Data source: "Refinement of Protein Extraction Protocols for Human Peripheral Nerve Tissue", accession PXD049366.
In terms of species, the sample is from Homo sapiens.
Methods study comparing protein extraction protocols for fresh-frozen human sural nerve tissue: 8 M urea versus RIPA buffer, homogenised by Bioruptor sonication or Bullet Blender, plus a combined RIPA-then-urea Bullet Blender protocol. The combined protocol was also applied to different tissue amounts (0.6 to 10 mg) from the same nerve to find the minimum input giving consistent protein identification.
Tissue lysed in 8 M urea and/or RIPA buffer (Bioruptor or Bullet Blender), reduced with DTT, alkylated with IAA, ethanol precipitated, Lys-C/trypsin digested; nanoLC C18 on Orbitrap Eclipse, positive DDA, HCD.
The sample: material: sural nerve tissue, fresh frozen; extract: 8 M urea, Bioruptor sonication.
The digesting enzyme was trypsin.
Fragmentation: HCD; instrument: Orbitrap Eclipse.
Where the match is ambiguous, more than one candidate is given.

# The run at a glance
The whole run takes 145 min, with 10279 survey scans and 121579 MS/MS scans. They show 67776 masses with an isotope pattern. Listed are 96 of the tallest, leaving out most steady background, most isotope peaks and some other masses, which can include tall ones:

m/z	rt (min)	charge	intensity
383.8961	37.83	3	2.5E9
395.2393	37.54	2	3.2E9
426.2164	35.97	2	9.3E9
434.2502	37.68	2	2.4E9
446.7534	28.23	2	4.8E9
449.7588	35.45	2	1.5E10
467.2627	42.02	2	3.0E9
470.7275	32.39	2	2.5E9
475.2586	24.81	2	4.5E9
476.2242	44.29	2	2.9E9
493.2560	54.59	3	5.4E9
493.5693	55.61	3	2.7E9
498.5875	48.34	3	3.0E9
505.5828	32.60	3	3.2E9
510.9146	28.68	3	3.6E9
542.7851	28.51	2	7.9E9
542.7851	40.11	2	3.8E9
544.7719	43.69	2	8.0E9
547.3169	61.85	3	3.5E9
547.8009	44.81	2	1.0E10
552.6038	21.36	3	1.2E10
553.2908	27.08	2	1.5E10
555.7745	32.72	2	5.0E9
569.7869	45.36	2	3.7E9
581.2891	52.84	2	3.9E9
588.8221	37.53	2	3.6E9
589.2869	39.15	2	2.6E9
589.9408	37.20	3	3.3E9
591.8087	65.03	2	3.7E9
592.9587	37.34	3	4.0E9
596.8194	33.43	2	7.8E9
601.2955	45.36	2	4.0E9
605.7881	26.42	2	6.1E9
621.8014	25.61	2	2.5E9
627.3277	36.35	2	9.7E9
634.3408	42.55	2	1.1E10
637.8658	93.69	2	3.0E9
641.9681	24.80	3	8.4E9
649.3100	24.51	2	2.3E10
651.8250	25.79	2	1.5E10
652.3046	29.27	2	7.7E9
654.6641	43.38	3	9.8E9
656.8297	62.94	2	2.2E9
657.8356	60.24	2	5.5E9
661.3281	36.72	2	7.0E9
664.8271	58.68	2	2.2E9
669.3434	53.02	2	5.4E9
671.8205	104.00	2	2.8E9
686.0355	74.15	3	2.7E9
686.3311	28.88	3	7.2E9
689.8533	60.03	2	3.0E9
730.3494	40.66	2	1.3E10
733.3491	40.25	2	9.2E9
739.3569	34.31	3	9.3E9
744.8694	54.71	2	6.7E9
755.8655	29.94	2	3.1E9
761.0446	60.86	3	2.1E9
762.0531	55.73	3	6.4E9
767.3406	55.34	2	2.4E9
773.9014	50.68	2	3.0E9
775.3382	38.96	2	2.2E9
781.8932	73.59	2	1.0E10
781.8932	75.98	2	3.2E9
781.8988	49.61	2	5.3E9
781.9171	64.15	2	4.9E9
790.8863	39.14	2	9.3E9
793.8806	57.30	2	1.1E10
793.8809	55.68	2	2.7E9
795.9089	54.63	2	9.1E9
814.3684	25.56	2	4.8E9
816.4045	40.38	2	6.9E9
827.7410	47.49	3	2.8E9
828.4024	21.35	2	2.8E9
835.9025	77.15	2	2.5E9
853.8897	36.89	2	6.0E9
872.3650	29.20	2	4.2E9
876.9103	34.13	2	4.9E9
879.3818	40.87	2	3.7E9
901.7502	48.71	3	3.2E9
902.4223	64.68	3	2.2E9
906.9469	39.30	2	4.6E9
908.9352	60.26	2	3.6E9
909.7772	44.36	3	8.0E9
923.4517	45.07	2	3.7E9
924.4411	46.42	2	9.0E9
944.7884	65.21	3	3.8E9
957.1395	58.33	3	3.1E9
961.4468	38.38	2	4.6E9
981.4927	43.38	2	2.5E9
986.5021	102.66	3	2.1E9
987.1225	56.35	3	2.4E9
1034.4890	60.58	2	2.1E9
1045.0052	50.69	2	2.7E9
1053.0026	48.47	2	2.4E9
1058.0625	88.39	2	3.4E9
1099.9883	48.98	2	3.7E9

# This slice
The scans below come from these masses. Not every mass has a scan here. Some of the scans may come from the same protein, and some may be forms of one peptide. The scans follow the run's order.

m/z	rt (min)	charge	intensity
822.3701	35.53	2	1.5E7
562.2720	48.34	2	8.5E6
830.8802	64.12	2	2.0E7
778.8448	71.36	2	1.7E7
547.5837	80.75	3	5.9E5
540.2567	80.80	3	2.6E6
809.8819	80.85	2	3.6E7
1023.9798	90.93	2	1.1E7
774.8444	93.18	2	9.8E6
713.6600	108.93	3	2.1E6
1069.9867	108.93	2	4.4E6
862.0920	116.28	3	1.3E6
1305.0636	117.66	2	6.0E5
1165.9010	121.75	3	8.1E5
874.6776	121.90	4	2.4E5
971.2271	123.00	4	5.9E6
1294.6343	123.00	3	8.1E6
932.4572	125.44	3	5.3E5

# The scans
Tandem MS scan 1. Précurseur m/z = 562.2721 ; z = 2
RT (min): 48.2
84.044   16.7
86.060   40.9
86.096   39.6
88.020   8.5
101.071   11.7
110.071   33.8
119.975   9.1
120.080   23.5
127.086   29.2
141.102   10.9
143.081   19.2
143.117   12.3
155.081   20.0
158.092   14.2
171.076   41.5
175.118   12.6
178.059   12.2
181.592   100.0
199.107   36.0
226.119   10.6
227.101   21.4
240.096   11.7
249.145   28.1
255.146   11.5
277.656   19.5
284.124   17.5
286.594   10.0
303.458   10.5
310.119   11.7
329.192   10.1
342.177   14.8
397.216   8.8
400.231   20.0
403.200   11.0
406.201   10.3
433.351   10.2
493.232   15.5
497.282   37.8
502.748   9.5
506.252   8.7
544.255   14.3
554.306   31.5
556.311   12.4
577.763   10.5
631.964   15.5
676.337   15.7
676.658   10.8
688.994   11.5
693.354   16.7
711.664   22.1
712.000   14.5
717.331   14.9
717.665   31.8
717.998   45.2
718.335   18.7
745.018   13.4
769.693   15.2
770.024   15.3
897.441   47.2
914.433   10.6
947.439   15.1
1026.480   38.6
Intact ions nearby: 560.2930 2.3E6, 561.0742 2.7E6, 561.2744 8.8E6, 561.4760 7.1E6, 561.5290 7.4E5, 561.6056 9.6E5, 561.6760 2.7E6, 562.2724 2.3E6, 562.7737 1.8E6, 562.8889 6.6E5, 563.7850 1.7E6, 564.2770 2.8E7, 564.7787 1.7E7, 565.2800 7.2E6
First choice: PEGFSLSSSGR
Confidence: 0.99
Source protein: Fibrillin-1 (FBN1, P35555)
Assigned peaks:
mz,ion
84.044,imm. E-H2O
86.096,imm. L/I
120.080,imm. F
158.092,y1-NH3
175.118,y1
199.107,a2
227.101,b2
284.124,b3
406.201,y4
493.232,y5
693.354,y7
718.335,b7
897.441,y9
1026.480,y10

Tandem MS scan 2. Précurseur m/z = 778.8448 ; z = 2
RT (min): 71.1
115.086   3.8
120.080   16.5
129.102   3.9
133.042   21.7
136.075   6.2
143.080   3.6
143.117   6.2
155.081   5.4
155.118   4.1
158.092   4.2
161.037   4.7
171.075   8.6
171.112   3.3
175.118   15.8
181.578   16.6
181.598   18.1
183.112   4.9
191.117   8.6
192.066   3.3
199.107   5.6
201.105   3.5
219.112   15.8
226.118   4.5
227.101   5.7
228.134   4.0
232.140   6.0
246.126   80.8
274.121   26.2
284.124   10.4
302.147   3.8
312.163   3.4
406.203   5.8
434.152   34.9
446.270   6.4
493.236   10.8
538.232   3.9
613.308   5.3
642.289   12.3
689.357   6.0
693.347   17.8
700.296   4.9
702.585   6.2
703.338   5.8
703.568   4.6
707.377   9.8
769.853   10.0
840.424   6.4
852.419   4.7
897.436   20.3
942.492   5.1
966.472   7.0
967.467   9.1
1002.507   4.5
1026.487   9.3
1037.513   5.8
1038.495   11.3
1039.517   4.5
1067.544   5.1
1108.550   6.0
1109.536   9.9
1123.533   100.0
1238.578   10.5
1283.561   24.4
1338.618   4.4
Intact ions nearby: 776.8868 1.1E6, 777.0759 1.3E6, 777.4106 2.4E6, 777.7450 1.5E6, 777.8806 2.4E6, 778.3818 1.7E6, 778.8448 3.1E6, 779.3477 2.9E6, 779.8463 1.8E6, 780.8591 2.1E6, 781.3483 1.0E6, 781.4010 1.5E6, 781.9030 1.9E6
Against scan 1, the neutral mass is about 433.15 Da heavier. The peaks in common include scan 1's y1, y4, y5, y7, y9 and y10.
First choice: C[Carbamidomethyl]LC[Carbamidomethyl]PEGFSLSSSGR
Confidence: 0.99
Source protein: Fibrillin-1 (FBN1, P35555)
Assigned peaks:
mz,ion
120.080,imm. F
133.042,a1
158.092,y1-NH3
175.118,y1
199.107,internal PE-CO
227.101,internal PE
232.140,y2
246.126,a2
274.121,b2
284.124,internal PEG
302.147,y3-NH3
406.203,y4
434.152,b3
493.236,y5
642.289,y12^2
693.347,y7
840.424,y8
897.436,y9
1026.487,y10
1123.533,y11
1283.561,y12

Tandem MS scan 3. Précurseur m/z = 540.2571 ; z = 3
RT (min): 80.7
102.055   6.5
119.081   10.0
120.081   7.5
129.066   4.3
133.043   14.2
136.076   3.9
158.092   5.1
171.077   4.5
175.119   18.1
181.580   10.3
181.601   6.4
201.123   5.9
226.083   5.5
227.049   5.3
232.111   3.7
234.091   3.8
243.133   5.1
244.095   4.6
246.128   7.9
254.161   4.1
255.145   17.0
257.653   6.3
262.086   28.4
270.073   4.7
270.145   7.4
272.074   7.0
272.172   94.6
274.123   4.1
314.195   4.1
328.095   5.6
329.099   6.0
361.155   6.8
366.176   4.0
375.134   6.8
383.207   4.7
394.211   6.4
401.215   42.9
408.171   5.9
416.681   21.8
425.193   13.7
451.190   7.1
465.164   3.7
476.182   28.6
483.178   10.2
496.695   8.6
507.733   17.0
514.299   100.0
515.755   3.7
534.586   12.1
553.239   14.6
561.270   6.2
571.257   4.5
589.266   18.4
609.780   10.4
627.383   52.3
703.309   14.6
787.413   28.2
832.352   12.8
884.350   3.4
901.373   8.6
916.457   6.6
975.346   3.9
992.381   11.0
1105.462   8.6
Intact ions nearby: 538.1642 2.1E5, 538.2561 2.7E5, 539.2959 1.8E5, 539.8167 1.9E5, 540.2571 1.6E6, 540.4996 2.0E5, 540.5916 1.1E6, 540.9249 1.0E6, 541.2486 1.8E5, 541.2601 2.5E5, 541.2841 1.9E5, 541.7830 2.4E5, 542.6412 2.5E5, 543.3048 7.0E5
First choice: TC[Carbamidomethyl]VDINEC[Carbamidomethyl]LLEPR
Confidence: 0.99
Source protein: Fibrillin-1 (FBN1, P35555)
Assigned peaks:
mz,ion
102.055,imm. E
133.043,imm. C(cam)
158.092,y1-NH3
175.119,y1
226.083,internal NE-H2O
234.091,a2
243.133,internal LE
244.095,internal NE
246.128,internal C[Carbamidomethyl]L-CO
254.161,y2-H2O
255.145,y2-NH3
257.653,y4^2
262.086,b2
272.172,y2
274.123,internal C[Carbamidomethyl]L
314.195,y5^2
361.155,b3
375.134,internal C[Carbamidomethyl]VD
383.207,y3-H2O
394.211,y6^2
401.215,y3
476.182,b4
514.299,y4
515.755,y8^2
534.586,parent-NH3^3
561.270,a5
571.257,b5-H2O
589.266,b5
627.383,y5
703.309,b6
787.413,y6
832.352,b7
916.457,y7
992.381,b8
1105.462,b9

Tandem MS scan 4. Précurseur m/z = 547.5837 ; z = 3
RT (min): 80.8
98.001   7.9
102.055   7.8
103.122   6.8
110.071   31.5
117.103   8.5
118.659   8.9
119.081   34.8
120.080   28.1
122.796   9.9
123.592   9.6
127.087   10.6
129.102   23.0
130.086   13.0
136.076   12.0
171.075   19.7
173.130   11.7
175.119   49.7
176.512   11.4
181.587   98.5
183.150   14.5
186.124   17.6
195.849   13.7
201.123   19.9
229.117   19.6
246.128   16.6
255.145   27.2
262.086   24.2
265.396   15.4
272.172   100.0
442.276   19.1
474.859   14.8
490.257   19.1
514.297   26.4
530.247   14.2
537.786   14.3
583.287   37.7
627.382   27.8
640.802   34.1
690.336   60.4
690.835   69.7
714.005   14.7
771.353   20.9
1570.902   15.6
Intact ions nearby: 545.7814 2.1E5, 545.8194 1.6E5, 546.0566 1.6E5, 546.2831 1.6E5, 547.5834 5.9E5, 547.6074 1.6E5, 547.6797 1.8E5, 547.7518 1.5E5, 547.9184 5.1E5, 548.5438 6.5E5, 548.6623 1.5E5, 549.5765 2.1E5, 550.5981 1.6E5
Compared with scan 3, this peptide measures about 21.98 Da heavier. Shared peaks include scan 3's b2, y1, y2, y4 and y5.
First choice: TC[Carbamidomethyl]VDINEC[Carbamidomethyl]LLEPR with a sodium ion in place of a proton (+21.982 Da); the site is not settled
Confidence: 0.90
Source protein: Fibrillin-1 (FBN1, P35555)
Assigned peaks:
mz,ion
102.055,imm. E
175.119,y1
255.145,y2-NH3
262.086,b2
272.172,y2
514.297,y4
583.287,y9^2
627.382,y5
640.802,y10^2
690.336,y11^2
690.835,y11^2 13C

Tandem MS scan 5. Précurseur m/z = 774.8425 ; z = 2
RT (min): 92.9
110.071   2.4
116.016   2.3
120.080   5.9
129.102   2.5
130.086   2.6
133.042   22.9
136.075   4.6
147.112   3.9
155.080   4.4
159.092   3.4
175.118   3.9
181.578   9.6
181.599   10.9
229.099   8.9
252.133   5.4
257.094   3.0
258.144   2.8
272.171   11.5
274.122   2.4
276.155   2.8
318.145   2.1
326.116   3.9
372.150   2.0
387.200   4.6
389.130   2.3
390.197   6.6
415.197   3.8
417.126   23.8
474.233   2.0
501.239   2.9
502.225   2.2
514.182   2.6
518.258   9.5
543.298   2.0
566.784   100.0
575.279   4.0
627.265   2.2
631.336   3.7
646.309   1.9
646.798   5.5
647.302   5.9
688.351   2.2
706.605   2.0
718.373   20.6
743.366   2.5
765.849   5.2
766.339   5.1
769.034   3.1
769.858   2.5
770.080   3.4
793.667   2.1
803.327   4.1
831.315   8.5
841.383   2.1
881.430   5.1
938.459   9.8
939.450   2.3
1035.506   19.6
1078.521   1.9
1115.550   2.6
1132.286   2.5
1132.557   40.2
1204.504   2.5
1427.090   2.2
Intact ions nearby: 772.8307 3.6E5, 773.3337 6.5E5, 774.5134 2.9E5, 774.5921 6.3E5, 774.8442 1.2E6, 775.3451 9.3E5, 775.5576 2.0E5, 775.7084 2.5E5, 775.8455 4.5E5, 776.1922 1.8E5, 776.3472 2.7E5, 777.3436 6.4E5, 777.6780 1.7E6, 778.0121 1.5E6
First choice: C[Pyro-carbamidomethyl]IC[Carbamidomethyl]PPGYSLQNEK
Confidence: 0.75
Alternatives: anything else, 0.25
Source protein: Fibrillin-1 (FBN1, P35555), if the peptide is right
Assigned peaks:
mz,ion
116.016,a1
129.102,y1-H2O
130.086,y1-NH3
133.042,imm. C(cam)
136.075,imm. Y
147.112,y1
155.080,internal PG
229.099,a2
252.133,internal PPG
257.094,b2
258.144,y2-H2O
274.122,internal IC[Carbamidomethyl]
276.155,y2
318.145,internal PGY
372.150,internal QNE
389.130,a3
390.197,y3
415.197,internal PPGY
417.126,b3
502.225,internal PPGYS
514.182,b4
518.258,y4
566.784,y10^2
631.336,y5
646.798,y11^2
647.302,y11^2 13C
718.373,y6
766.339,parent-NH3^2
831.315,b7
881.430,y7
938.459,y8
1035.506,y9
1132.557,y10

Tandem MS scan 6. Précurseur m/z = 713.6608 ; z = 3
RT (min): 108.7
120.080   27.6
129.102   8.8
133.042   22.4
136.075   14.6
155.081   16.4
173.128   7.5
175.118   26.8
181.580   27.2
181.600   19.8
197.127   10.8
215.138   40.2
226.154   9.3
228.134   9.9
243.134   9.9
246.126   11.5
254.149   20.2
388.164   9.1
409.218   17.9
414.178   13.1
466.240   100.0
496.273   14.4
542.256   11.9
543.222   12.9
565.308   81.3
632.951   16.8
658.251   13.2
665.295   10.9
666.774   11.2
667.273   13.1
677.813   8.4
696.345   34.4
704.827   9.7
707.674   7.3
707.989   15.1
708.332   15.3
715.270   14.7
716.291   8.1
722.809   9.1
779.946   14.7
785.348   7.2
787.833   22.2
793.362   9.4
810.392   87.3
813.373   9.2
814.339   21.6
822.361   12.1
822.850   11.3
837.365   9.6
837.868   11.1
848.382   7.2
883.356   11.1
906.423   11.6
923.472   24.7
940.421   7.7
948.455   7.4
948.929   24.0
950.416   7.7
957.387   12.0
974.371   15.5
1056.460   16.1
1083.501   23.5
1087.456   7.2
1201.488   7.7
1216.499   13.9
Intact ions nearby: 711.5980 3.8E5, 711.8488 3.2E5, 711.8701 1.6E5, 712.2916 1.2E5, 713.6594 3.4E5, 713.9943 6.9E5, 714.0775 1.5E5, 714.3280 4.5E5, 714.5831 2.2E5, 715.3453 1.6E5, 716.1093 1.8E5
First choice: EIPGVC[Carbamidomethyl]EN[Deamidated]GVC[Carbamidomethyl]INMVGSFR
Confidence: 0.95
Source protein: Fibrillin-1 (FBN1, P35555)
Assigned peaks:
mz,ion
120.080,imm. F
133.042,imm. C(cam)
155.081,internal PG
175.118,y1
215.138,a2
228.134,internal IN
243.134,b2
254.149,internal PGV
388.164,internal C[Carbamidomethyl]IN
409.218,y3
414.178,internal PGVC[Carbamidomethyl]
466.240,y4
496.273,b5
542.256,y9^2
543.222,internal PGVC[Carbamidomethyl]E
565.308,y5
632.951,y17^3
658.251,internal PGVC[Carbamidomethyl]EN[Deamidated]
677.813,y12^2
696.345,y6
707.989,parent-NH3^3
785.348,b7
793.362,y7-NH3
810.392,y7
883.356,b8-NH3
923.472,y8
948.929,y17^2
957.387,b9
1056.460,b10
1083.501,y9
1216.499,b11

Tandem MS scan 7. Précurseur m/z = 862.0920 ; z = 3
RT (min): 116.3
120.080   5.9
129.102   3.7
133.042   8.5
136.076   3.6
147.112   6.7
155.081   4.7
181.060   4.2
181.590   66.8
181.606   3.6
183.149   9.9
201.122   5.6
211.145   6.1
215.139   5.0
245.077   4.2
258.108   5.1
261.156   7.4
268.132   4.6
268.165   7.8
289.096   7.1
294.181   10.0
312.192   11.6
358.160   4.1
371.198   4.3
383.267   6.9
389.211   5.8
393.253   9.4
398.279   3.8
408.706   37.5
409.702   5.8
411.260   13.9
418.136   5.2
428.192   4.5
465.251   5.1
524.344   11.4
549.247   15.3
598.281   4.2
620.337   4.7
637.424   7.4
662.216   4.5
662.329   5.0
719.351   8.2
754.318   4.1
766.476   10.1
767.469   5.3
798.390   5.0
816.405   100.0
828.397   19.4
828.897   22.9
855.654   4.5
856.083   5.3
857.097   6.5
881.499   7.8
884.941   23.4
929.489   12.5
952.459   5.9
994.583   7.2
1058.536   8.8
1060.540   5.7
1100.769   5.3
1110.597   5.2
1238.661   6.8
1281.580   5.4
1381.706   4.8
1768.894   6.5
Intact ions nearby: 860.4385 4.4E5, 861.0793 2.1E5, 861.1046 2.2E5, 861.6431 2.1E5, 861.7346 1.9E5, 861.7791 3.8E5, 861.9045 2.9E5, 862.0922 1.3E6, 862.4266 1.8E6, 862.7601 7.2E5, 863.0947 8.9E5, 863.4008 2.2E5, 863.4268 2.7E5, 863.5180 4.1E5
First choice: PITVILEDIDEC[Carbamidomethyl]QELPGLC[Carbamidomethyl]QGGK
Confidence: 0.99
Source protein: Fibrillin-1 (FBN1, P35555)
Assigned peaks:
mz,ion
129.102,y1-H2O
133.042,imm. C(cam)
147.112,y1
155.081,internal PG
183.149,a2
201.122,internal TV
211.145,b2
215.139,internal IT
245.077,internal ED
258.108,internal QE
261.156,y3
268.165,internal LPG
289.096,internal C[Carbamidomethyl]Q
294.181,b3-H2O
312.192,b3
358.160,internal LED
383.267,a4
389.211,y4
393.253,b4-H2O
408.706,y8^2
411.260,b4
418.136,internal EC[Carbamidomethyl]Q
465.251,y9^2
524.344,b5
549.247,y5
637.424,b6
662.329,y6
719.351,y7
766.476,b7
816.405,y8
856.083,parent-H2O^3
881.499,b8
929.489,y9
994.583,b9
1058.536,y10
1238.661,b11

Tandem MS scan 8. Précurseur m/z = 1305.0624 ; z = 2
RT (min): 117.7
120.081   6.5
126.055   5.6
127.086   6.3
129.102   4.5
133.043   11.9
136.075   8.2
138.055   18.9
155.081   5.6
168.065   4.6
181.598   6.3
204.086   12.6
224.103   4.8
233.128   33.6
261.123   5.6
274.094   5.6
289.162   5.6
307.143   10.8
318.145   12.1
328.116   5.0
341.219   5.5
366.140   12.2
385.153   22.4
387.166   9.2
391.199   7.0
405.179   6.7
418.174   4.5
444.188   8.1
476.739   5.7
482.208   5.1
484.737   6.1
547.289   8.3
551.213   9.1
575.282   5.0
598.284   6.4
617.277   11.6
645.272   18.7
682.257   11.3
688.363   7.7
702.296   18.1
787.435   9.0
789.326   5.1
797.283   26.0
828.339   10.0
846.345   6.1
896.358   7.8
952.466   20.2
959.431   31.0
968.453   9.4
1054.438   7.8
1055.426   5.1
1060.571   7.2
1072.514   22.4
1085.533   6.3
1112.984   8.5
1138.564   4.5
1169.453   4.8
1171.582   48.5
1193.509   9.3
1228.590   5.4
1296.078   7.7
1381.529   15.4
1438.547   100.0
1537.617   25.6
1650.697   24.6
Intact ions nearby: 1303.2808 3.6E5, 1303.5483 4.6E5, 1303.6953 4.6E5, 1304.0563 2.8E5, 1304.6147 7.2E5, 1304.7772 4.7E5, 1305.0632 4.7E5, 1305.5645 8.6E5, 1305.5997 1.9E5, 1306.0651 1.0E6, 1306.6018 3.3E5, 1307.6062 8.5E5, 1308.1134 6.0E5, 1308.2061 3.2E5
First choice: [Gln->pyro-Glu]-QIC[Carbamidomethyl]PYGSGIIVGPDDSAVDMDEC[Carbamidomethyl]K
Confidence: 0.99
Source protein: Fibrillin-1 (FBN1, P35555)
Assigned peaks:
mz,ion
127.086,internal GP-CO
129.102,y1-H2O
133.043,imm. C(cam)
136.075,imm. Y
155.081,internal GP
233.128,internal PY-CO
261.123,internal PY
307.143,y2
318.145,internal PYG
328.116,internal PDD
385.153,b3
405.179,internal PYGS
418.174,y3-H2O
482.208,b4
551.213,y4
575.282,internal PYGSGI
617.277,a5
645.272,b5
682.257,y5
702.296,b6
789.326,b7
797.283,y6
828.339,b8-H2O
846.345,b8
896.358,y7
959.431,b9
1072.514,b10
1112.984,y21^2
1169.453,y10
1171.582,b11
1381.529,y12
1438.547,y13
1537.617,y14
1650.697,y15

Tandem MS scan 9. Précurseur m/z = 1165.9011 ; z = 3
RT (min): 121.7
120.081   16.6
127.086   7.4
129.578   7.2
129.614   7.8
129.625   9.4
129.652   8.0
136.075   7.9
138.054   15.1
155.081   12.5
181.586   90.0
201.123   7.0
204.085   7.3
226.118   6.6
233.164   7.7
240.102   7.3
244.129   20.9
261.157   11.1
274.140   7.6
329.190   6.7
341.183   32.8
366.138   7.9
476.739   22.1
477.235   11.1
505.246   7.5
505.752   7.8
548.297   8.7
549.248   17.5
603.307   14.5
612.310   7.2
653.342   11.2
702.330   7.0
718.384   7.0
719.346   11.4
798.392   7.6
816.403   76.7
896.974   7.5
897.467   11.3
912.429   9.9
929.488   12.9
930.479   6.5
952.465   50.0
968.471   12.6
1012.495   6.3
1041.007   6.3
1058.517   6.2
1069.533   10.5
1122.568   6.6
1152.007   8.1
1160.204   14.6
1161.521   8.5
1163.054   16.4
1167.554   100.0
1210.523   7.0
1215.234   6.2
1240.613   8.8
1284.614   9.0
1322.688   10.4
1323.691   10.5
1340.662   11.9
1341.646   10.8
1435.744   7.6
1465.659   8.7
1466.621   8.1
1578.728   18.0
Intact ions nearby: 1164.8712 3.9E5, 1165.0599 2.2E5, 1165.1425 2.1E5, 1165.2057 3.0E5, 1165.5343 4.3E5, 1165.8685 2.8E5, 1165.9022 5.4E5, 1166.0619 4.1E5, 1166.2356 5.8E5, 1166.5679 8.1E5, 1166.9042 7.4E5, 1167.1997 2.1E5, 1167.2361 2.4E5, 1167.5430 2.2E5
Against scan 7, this peptide measures about 911.43 Da heavier. The peaks in common include scan 7's y3, y5, y7, y8, y9 and y10. Moved by the same mass: scan 7's b2 to 1122.568 (b11 here), b4 to 1322.688 (b13 here), b5 to 1435.744 (b14 here).
First choice: PGGEGFRPNPITVILEDIDEC[Carbamidomethyl]QELPGLC[Carbamidomethyl]QGGK
Confidence: 0.90
Source protein: Fibrillin-1 (FBN1, P35555)
Assigned peaks:
mz,ion
120.081,imm. F
127.086,a2
155.081,b2
244.129,y3-NH3
261.157,y3
505.246,b10^2
505.752,b10^2 13C
549.248,y5
603.307,b12-H2O^2
612.310,b12^2
653.342,b13-NH3^2
702.330,y7-NH3
718.384,b14^2
719.346,y7
798.392,b8
816.403,y8
896.974,b17^2
897.467,b17^2 13C
912.429,b9
929.488,y9
1058.517,y10
1122.568,b11
1160.204,parent-NH3^3
1322.688,b13
1323.691,b13 13C
1340.662,b24^2
1435.744,b14

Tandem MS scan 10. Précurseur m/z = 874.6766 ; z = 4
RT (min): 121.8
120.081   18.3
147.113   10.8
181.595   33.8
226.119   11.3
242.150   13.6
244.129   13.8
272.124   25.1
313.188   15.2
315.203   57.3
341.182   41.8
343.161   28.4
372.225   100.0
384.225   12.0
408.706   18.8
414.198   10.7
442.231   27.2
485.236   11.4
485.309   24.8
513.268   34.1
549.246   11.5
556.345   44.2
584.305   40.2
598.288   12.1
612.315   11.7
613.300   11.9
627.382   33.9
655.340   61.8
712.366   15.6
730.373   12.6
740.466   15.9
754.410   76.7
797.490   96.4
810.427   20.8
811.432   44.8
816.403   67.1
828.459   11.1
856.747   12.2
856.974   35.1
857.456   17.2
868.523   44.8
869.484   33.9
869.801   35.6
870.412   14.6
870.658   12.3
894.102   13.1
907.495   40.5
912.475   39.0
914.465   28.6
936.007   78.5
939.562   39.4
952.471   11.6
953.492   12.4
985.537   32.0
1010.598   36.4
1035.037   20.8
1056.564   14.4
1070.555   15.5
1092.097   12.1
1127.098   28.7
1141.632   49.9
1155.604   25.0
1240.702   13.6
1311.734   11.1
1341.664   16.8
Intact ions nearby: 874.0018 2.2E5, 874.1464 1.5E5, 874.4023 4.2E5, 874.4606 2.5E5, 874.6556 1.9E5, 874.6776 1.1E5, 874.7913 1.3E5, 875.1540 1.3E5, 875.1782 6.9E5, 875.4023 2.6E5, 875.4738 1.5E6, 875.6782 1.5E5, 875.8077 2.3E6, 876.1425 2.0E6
The same neutral mass as scan 9, in a different charge state and at about the same time. Shared peaks include that scan's b12^2, y5 and y8.
First choice: PGGEGFRPNPITVILEDIDEC[Carbamidomethyl]QELPGLC[Carbamidomethyl]QGGK
Confidence: 0.60
Alternatives: anything else, 0.40
Source protein: Fibrillin-1 (FBN1, P35555), if the peptide is right
Assigned peaks:
mz,ion
120.081,imm. F
147.113,y1
244.129,y3-NH3
408.706,y8^2
549.246,y5
612.315,b12^2
816.403,y8

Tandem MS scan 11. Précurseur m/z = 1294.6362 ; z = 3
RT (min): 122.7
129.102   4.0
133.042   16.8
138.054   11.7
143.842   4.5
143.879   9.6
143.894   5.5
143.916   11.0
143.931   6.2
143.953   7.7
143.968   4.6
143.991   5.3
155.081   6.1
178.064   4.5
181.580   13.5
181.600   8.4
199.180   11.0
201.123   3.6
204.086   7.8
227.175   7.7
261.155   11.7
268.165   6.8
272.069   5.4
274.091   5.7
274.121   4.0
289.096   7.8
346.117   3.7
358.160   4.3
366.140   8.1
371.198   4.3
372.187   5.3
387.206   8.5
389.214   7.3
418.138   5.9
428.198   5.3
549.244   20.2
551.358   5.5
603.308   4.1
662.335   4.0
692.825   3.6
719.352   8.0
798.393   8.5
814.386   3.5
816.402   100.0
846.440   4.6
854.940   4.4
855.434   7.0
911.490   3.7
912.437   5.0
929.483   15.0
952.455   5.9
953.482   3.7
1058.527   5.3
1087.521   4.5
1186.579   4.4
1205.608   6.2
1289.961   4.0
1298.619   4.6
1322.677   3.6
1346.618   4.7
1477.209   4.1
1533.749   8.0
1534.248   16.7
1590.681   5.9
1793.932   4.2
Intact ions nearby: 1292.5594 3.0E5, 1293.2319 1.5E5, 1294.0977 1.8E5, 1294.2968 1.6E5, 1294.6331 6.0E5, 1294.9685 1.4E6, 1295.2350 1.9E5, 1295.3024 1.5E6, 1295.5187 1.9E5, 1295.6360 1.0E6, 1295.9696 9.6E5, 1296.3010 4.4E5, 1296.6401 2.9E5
Relative to scan 9, this peptide measures about 386.21 Da heavier. Recurring here: that scan's y3, y5, y7, y8, y9 and y10. Moved by the same mass, divided by the ion's charge: that scan's b9 to 1298.619 (b12 here), b14^2 to 911.490 (b17^2 here), b24^2 to 1533.749 (b27^2 here).
First choice: ILC[Carbamidomethyl]PGGEGFRPNPITVILEDIDEC[Carbamidomethyl]QELPGLC[Carbamidomethyl]QGGK
Confidence: 0.99
Source protein: Fibrillin-1 (FBN1, P35555)
Assigned peaks:
mz,ion
129.102,y1-H2O
133.042,imm. C(cam)
155.081,internal PG
199.180,a2
201.123,internal TV
227.175,b2
261.155,y3
268.165,internal LPG
274.121,internal LC[Carbamidomethyl]
289.096,internal C[Carbamidomethyl]Q
346.117,internal C[Carbamidomethyl]QG
358.160,internal LED
372.187,y4-NH3
387.206,b3
389.214,y4
418.138,internal EC[Carbamidomethyl]Q
428.198,internal LC[Carbamidomethyl]PG
549.244,y5
662.335,y6
719.352,y7
816.402,y8
846.440,b16-NH3^2
854.940,b16^2
911.490,b17^2
929.483,y9
1058.527,y10
1087.521,b10
1186.579,y11
1298.619,b12
1346.618,y12
1477.209,b26^2
1533.749,b27^2
1534.248,b27^2 13C
1590.681,y14

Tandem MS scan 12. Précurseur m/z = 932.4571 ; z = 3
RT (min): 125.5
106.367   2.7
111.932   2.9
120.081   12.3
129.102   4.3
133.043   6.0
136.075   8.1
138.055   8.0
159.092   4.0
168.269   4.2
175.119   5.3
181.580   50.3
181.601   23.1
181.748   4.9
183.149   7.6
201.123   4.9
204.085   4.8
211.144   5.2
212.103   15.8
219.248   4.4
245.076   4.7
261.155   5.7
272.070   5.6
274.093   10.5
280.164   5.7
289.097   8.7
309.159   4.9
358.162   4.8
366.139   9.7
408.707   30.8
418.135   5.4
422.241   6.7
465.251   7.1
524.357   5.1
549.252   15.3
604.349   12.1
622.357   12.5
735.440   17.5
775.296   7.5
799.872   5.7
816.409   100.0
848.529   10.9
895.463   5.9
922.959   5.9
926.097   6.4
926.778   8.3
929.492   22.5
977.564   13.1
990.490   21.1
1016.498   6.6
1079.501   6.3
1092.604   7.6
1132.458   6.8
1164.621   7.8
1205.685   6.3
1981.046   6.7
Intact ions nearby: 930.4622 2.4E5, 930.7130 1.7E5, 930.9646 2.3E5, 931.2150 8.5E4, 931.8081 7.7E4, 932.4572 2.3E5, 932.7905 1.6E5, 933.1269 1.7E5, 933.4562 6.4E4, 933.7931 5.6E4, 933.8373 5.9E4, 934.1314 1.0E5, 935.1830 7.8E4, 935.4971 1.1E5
Against scan 7, the neutral mass is about 211.10 Da heavier. Recurring here: that scan's y3, y5, y8, y8^2, y9 and y9^2. Shifted by that mass: that scan's b2 to 422.241 (b4 here), b4 to 622.357 (b6 here), b5 to 735.440 (b7 here), b6 to 848.529 (b8 here), b7 to 977.564 (b9 here).
First choice: PNPITVILEDIDEC[Carbamidomethyl]QELPGLC[Carbamidomethyl]QGGK
Confidence: 0.99
Source protein: Fibrillin-1 (FBN1, P35555)
Assigned peaks:
mz,ion
129.102,y1-H2O
133.043,imm. C(cam)
183.149,internal PI-CO
201.123,internal TV
211.144,internal PI
212.103,b2
261.155,y3
289.097,internal C[Carbamidomethyl]Q
309.159,b3
358.162,internal LED
408.707,y8^2
422.241,b4
465.251,y9^2
549.252,y5
604.349,b6-H2O
622.357,b6
735.440,b7
816.409,y8
848.529,b8
926.778,parent-NH3^3
929.492,y9
977.564,b9
1092.604,b10
1205.685,b11

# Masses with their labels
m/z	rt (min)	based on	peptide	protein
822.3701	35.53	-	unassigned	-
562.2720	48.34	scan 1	PEGFSLSSSGR	FBN1
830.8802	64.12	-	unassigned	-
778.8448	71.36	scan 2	C[Carbamidomethyl]LC[Carbamidomethyl]PEGFSLSSSGR	FBN1
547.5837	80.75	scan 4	TC[Carbamidomethyl]VDINEC[Carbamidomethyl]LLEPR, carrying a sodium ion in place of a proton (+21.982 Da) at an undetermined site	FBN1
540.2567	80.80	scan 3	TC[Carbamidomethyl]VDINEC[Carbamidomethyl]LLEPR	FBN1
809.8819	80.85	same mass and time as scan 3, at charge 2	TC[Carbamidomethyl]VDINEC[Carbamidomethyl]LLEPR	FBN1
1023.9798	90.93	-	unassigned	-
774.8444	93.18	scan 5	C[Pyro-carbamidomethyl]IC[Carbamidomethyl]PPGYSLQNEK (uncertain)	FBN1, if the peptide is right
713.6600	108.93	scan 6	EIPGVC[Carbamidomethyl]EN[Deamidated]GVC[Carbamidomethyl]INMVGSFR	FBN1
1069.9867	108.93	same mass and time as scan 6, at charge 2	EIPGVC[Carbamidomethyl]EN[Deamidated]GVC[Carbamidomethyl]INMVGSFR	FBN1
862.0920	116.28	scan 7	PITVILEDIDEC[Carbamidomethyl]QELPGLC[Carbamidomethyl]QGGK	FBN1
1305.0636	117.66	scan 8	[Gln->pyro-Glu]-QIC[Carbamidomethyl]PYGSGIIVGPDDSAVDMDEC[Carbamidomethyl]K	FBN1
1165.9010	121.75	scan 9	PGGEGFRPNPITVILEDIDEC[Carbamidomethyl]QELPGLC[Carbamidomethyl]QGGK	FBN1
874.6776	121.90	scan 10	PGGEGFRPNPITVILEDIDEC[Carbamidomethyl]QELPGLC[Carbamidomethyl]QGGK (uncertain)	FBN1, if the peptide is right
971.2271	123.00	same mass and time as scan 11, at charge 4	ILC[Carbamidomethyl]PGGEGFRPNPITVILEDIDEC[Carbamidomethyl]QELPGLC[Carbamidomethyl]QGGK	FBN1
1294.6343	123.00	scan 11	ILC[Carbamidomethyl]PGGEGFRPNPITVILEDIDEC[Carbamidomethyl]QELPGLC[Carbamidomethyl]QGGK	FBN1
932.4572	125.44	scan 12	PNPITVILEDIDEC[Carbamidomethyl]QELPGLC[Carbamidomethyl]QGGK	FBN1

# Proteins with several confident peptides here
- Scans 1, 2, 3, 4, 6, 7, 8, 9, 11 and 12: 9 peptides of Fibrillin-1 (FBN1, P35555). These scans cover residues 1587-1621, 1772-1790, 1970-1982, 2038-2051 and 2109-2132 of its 2871 residues. Scans 5 and 10 may belong here too.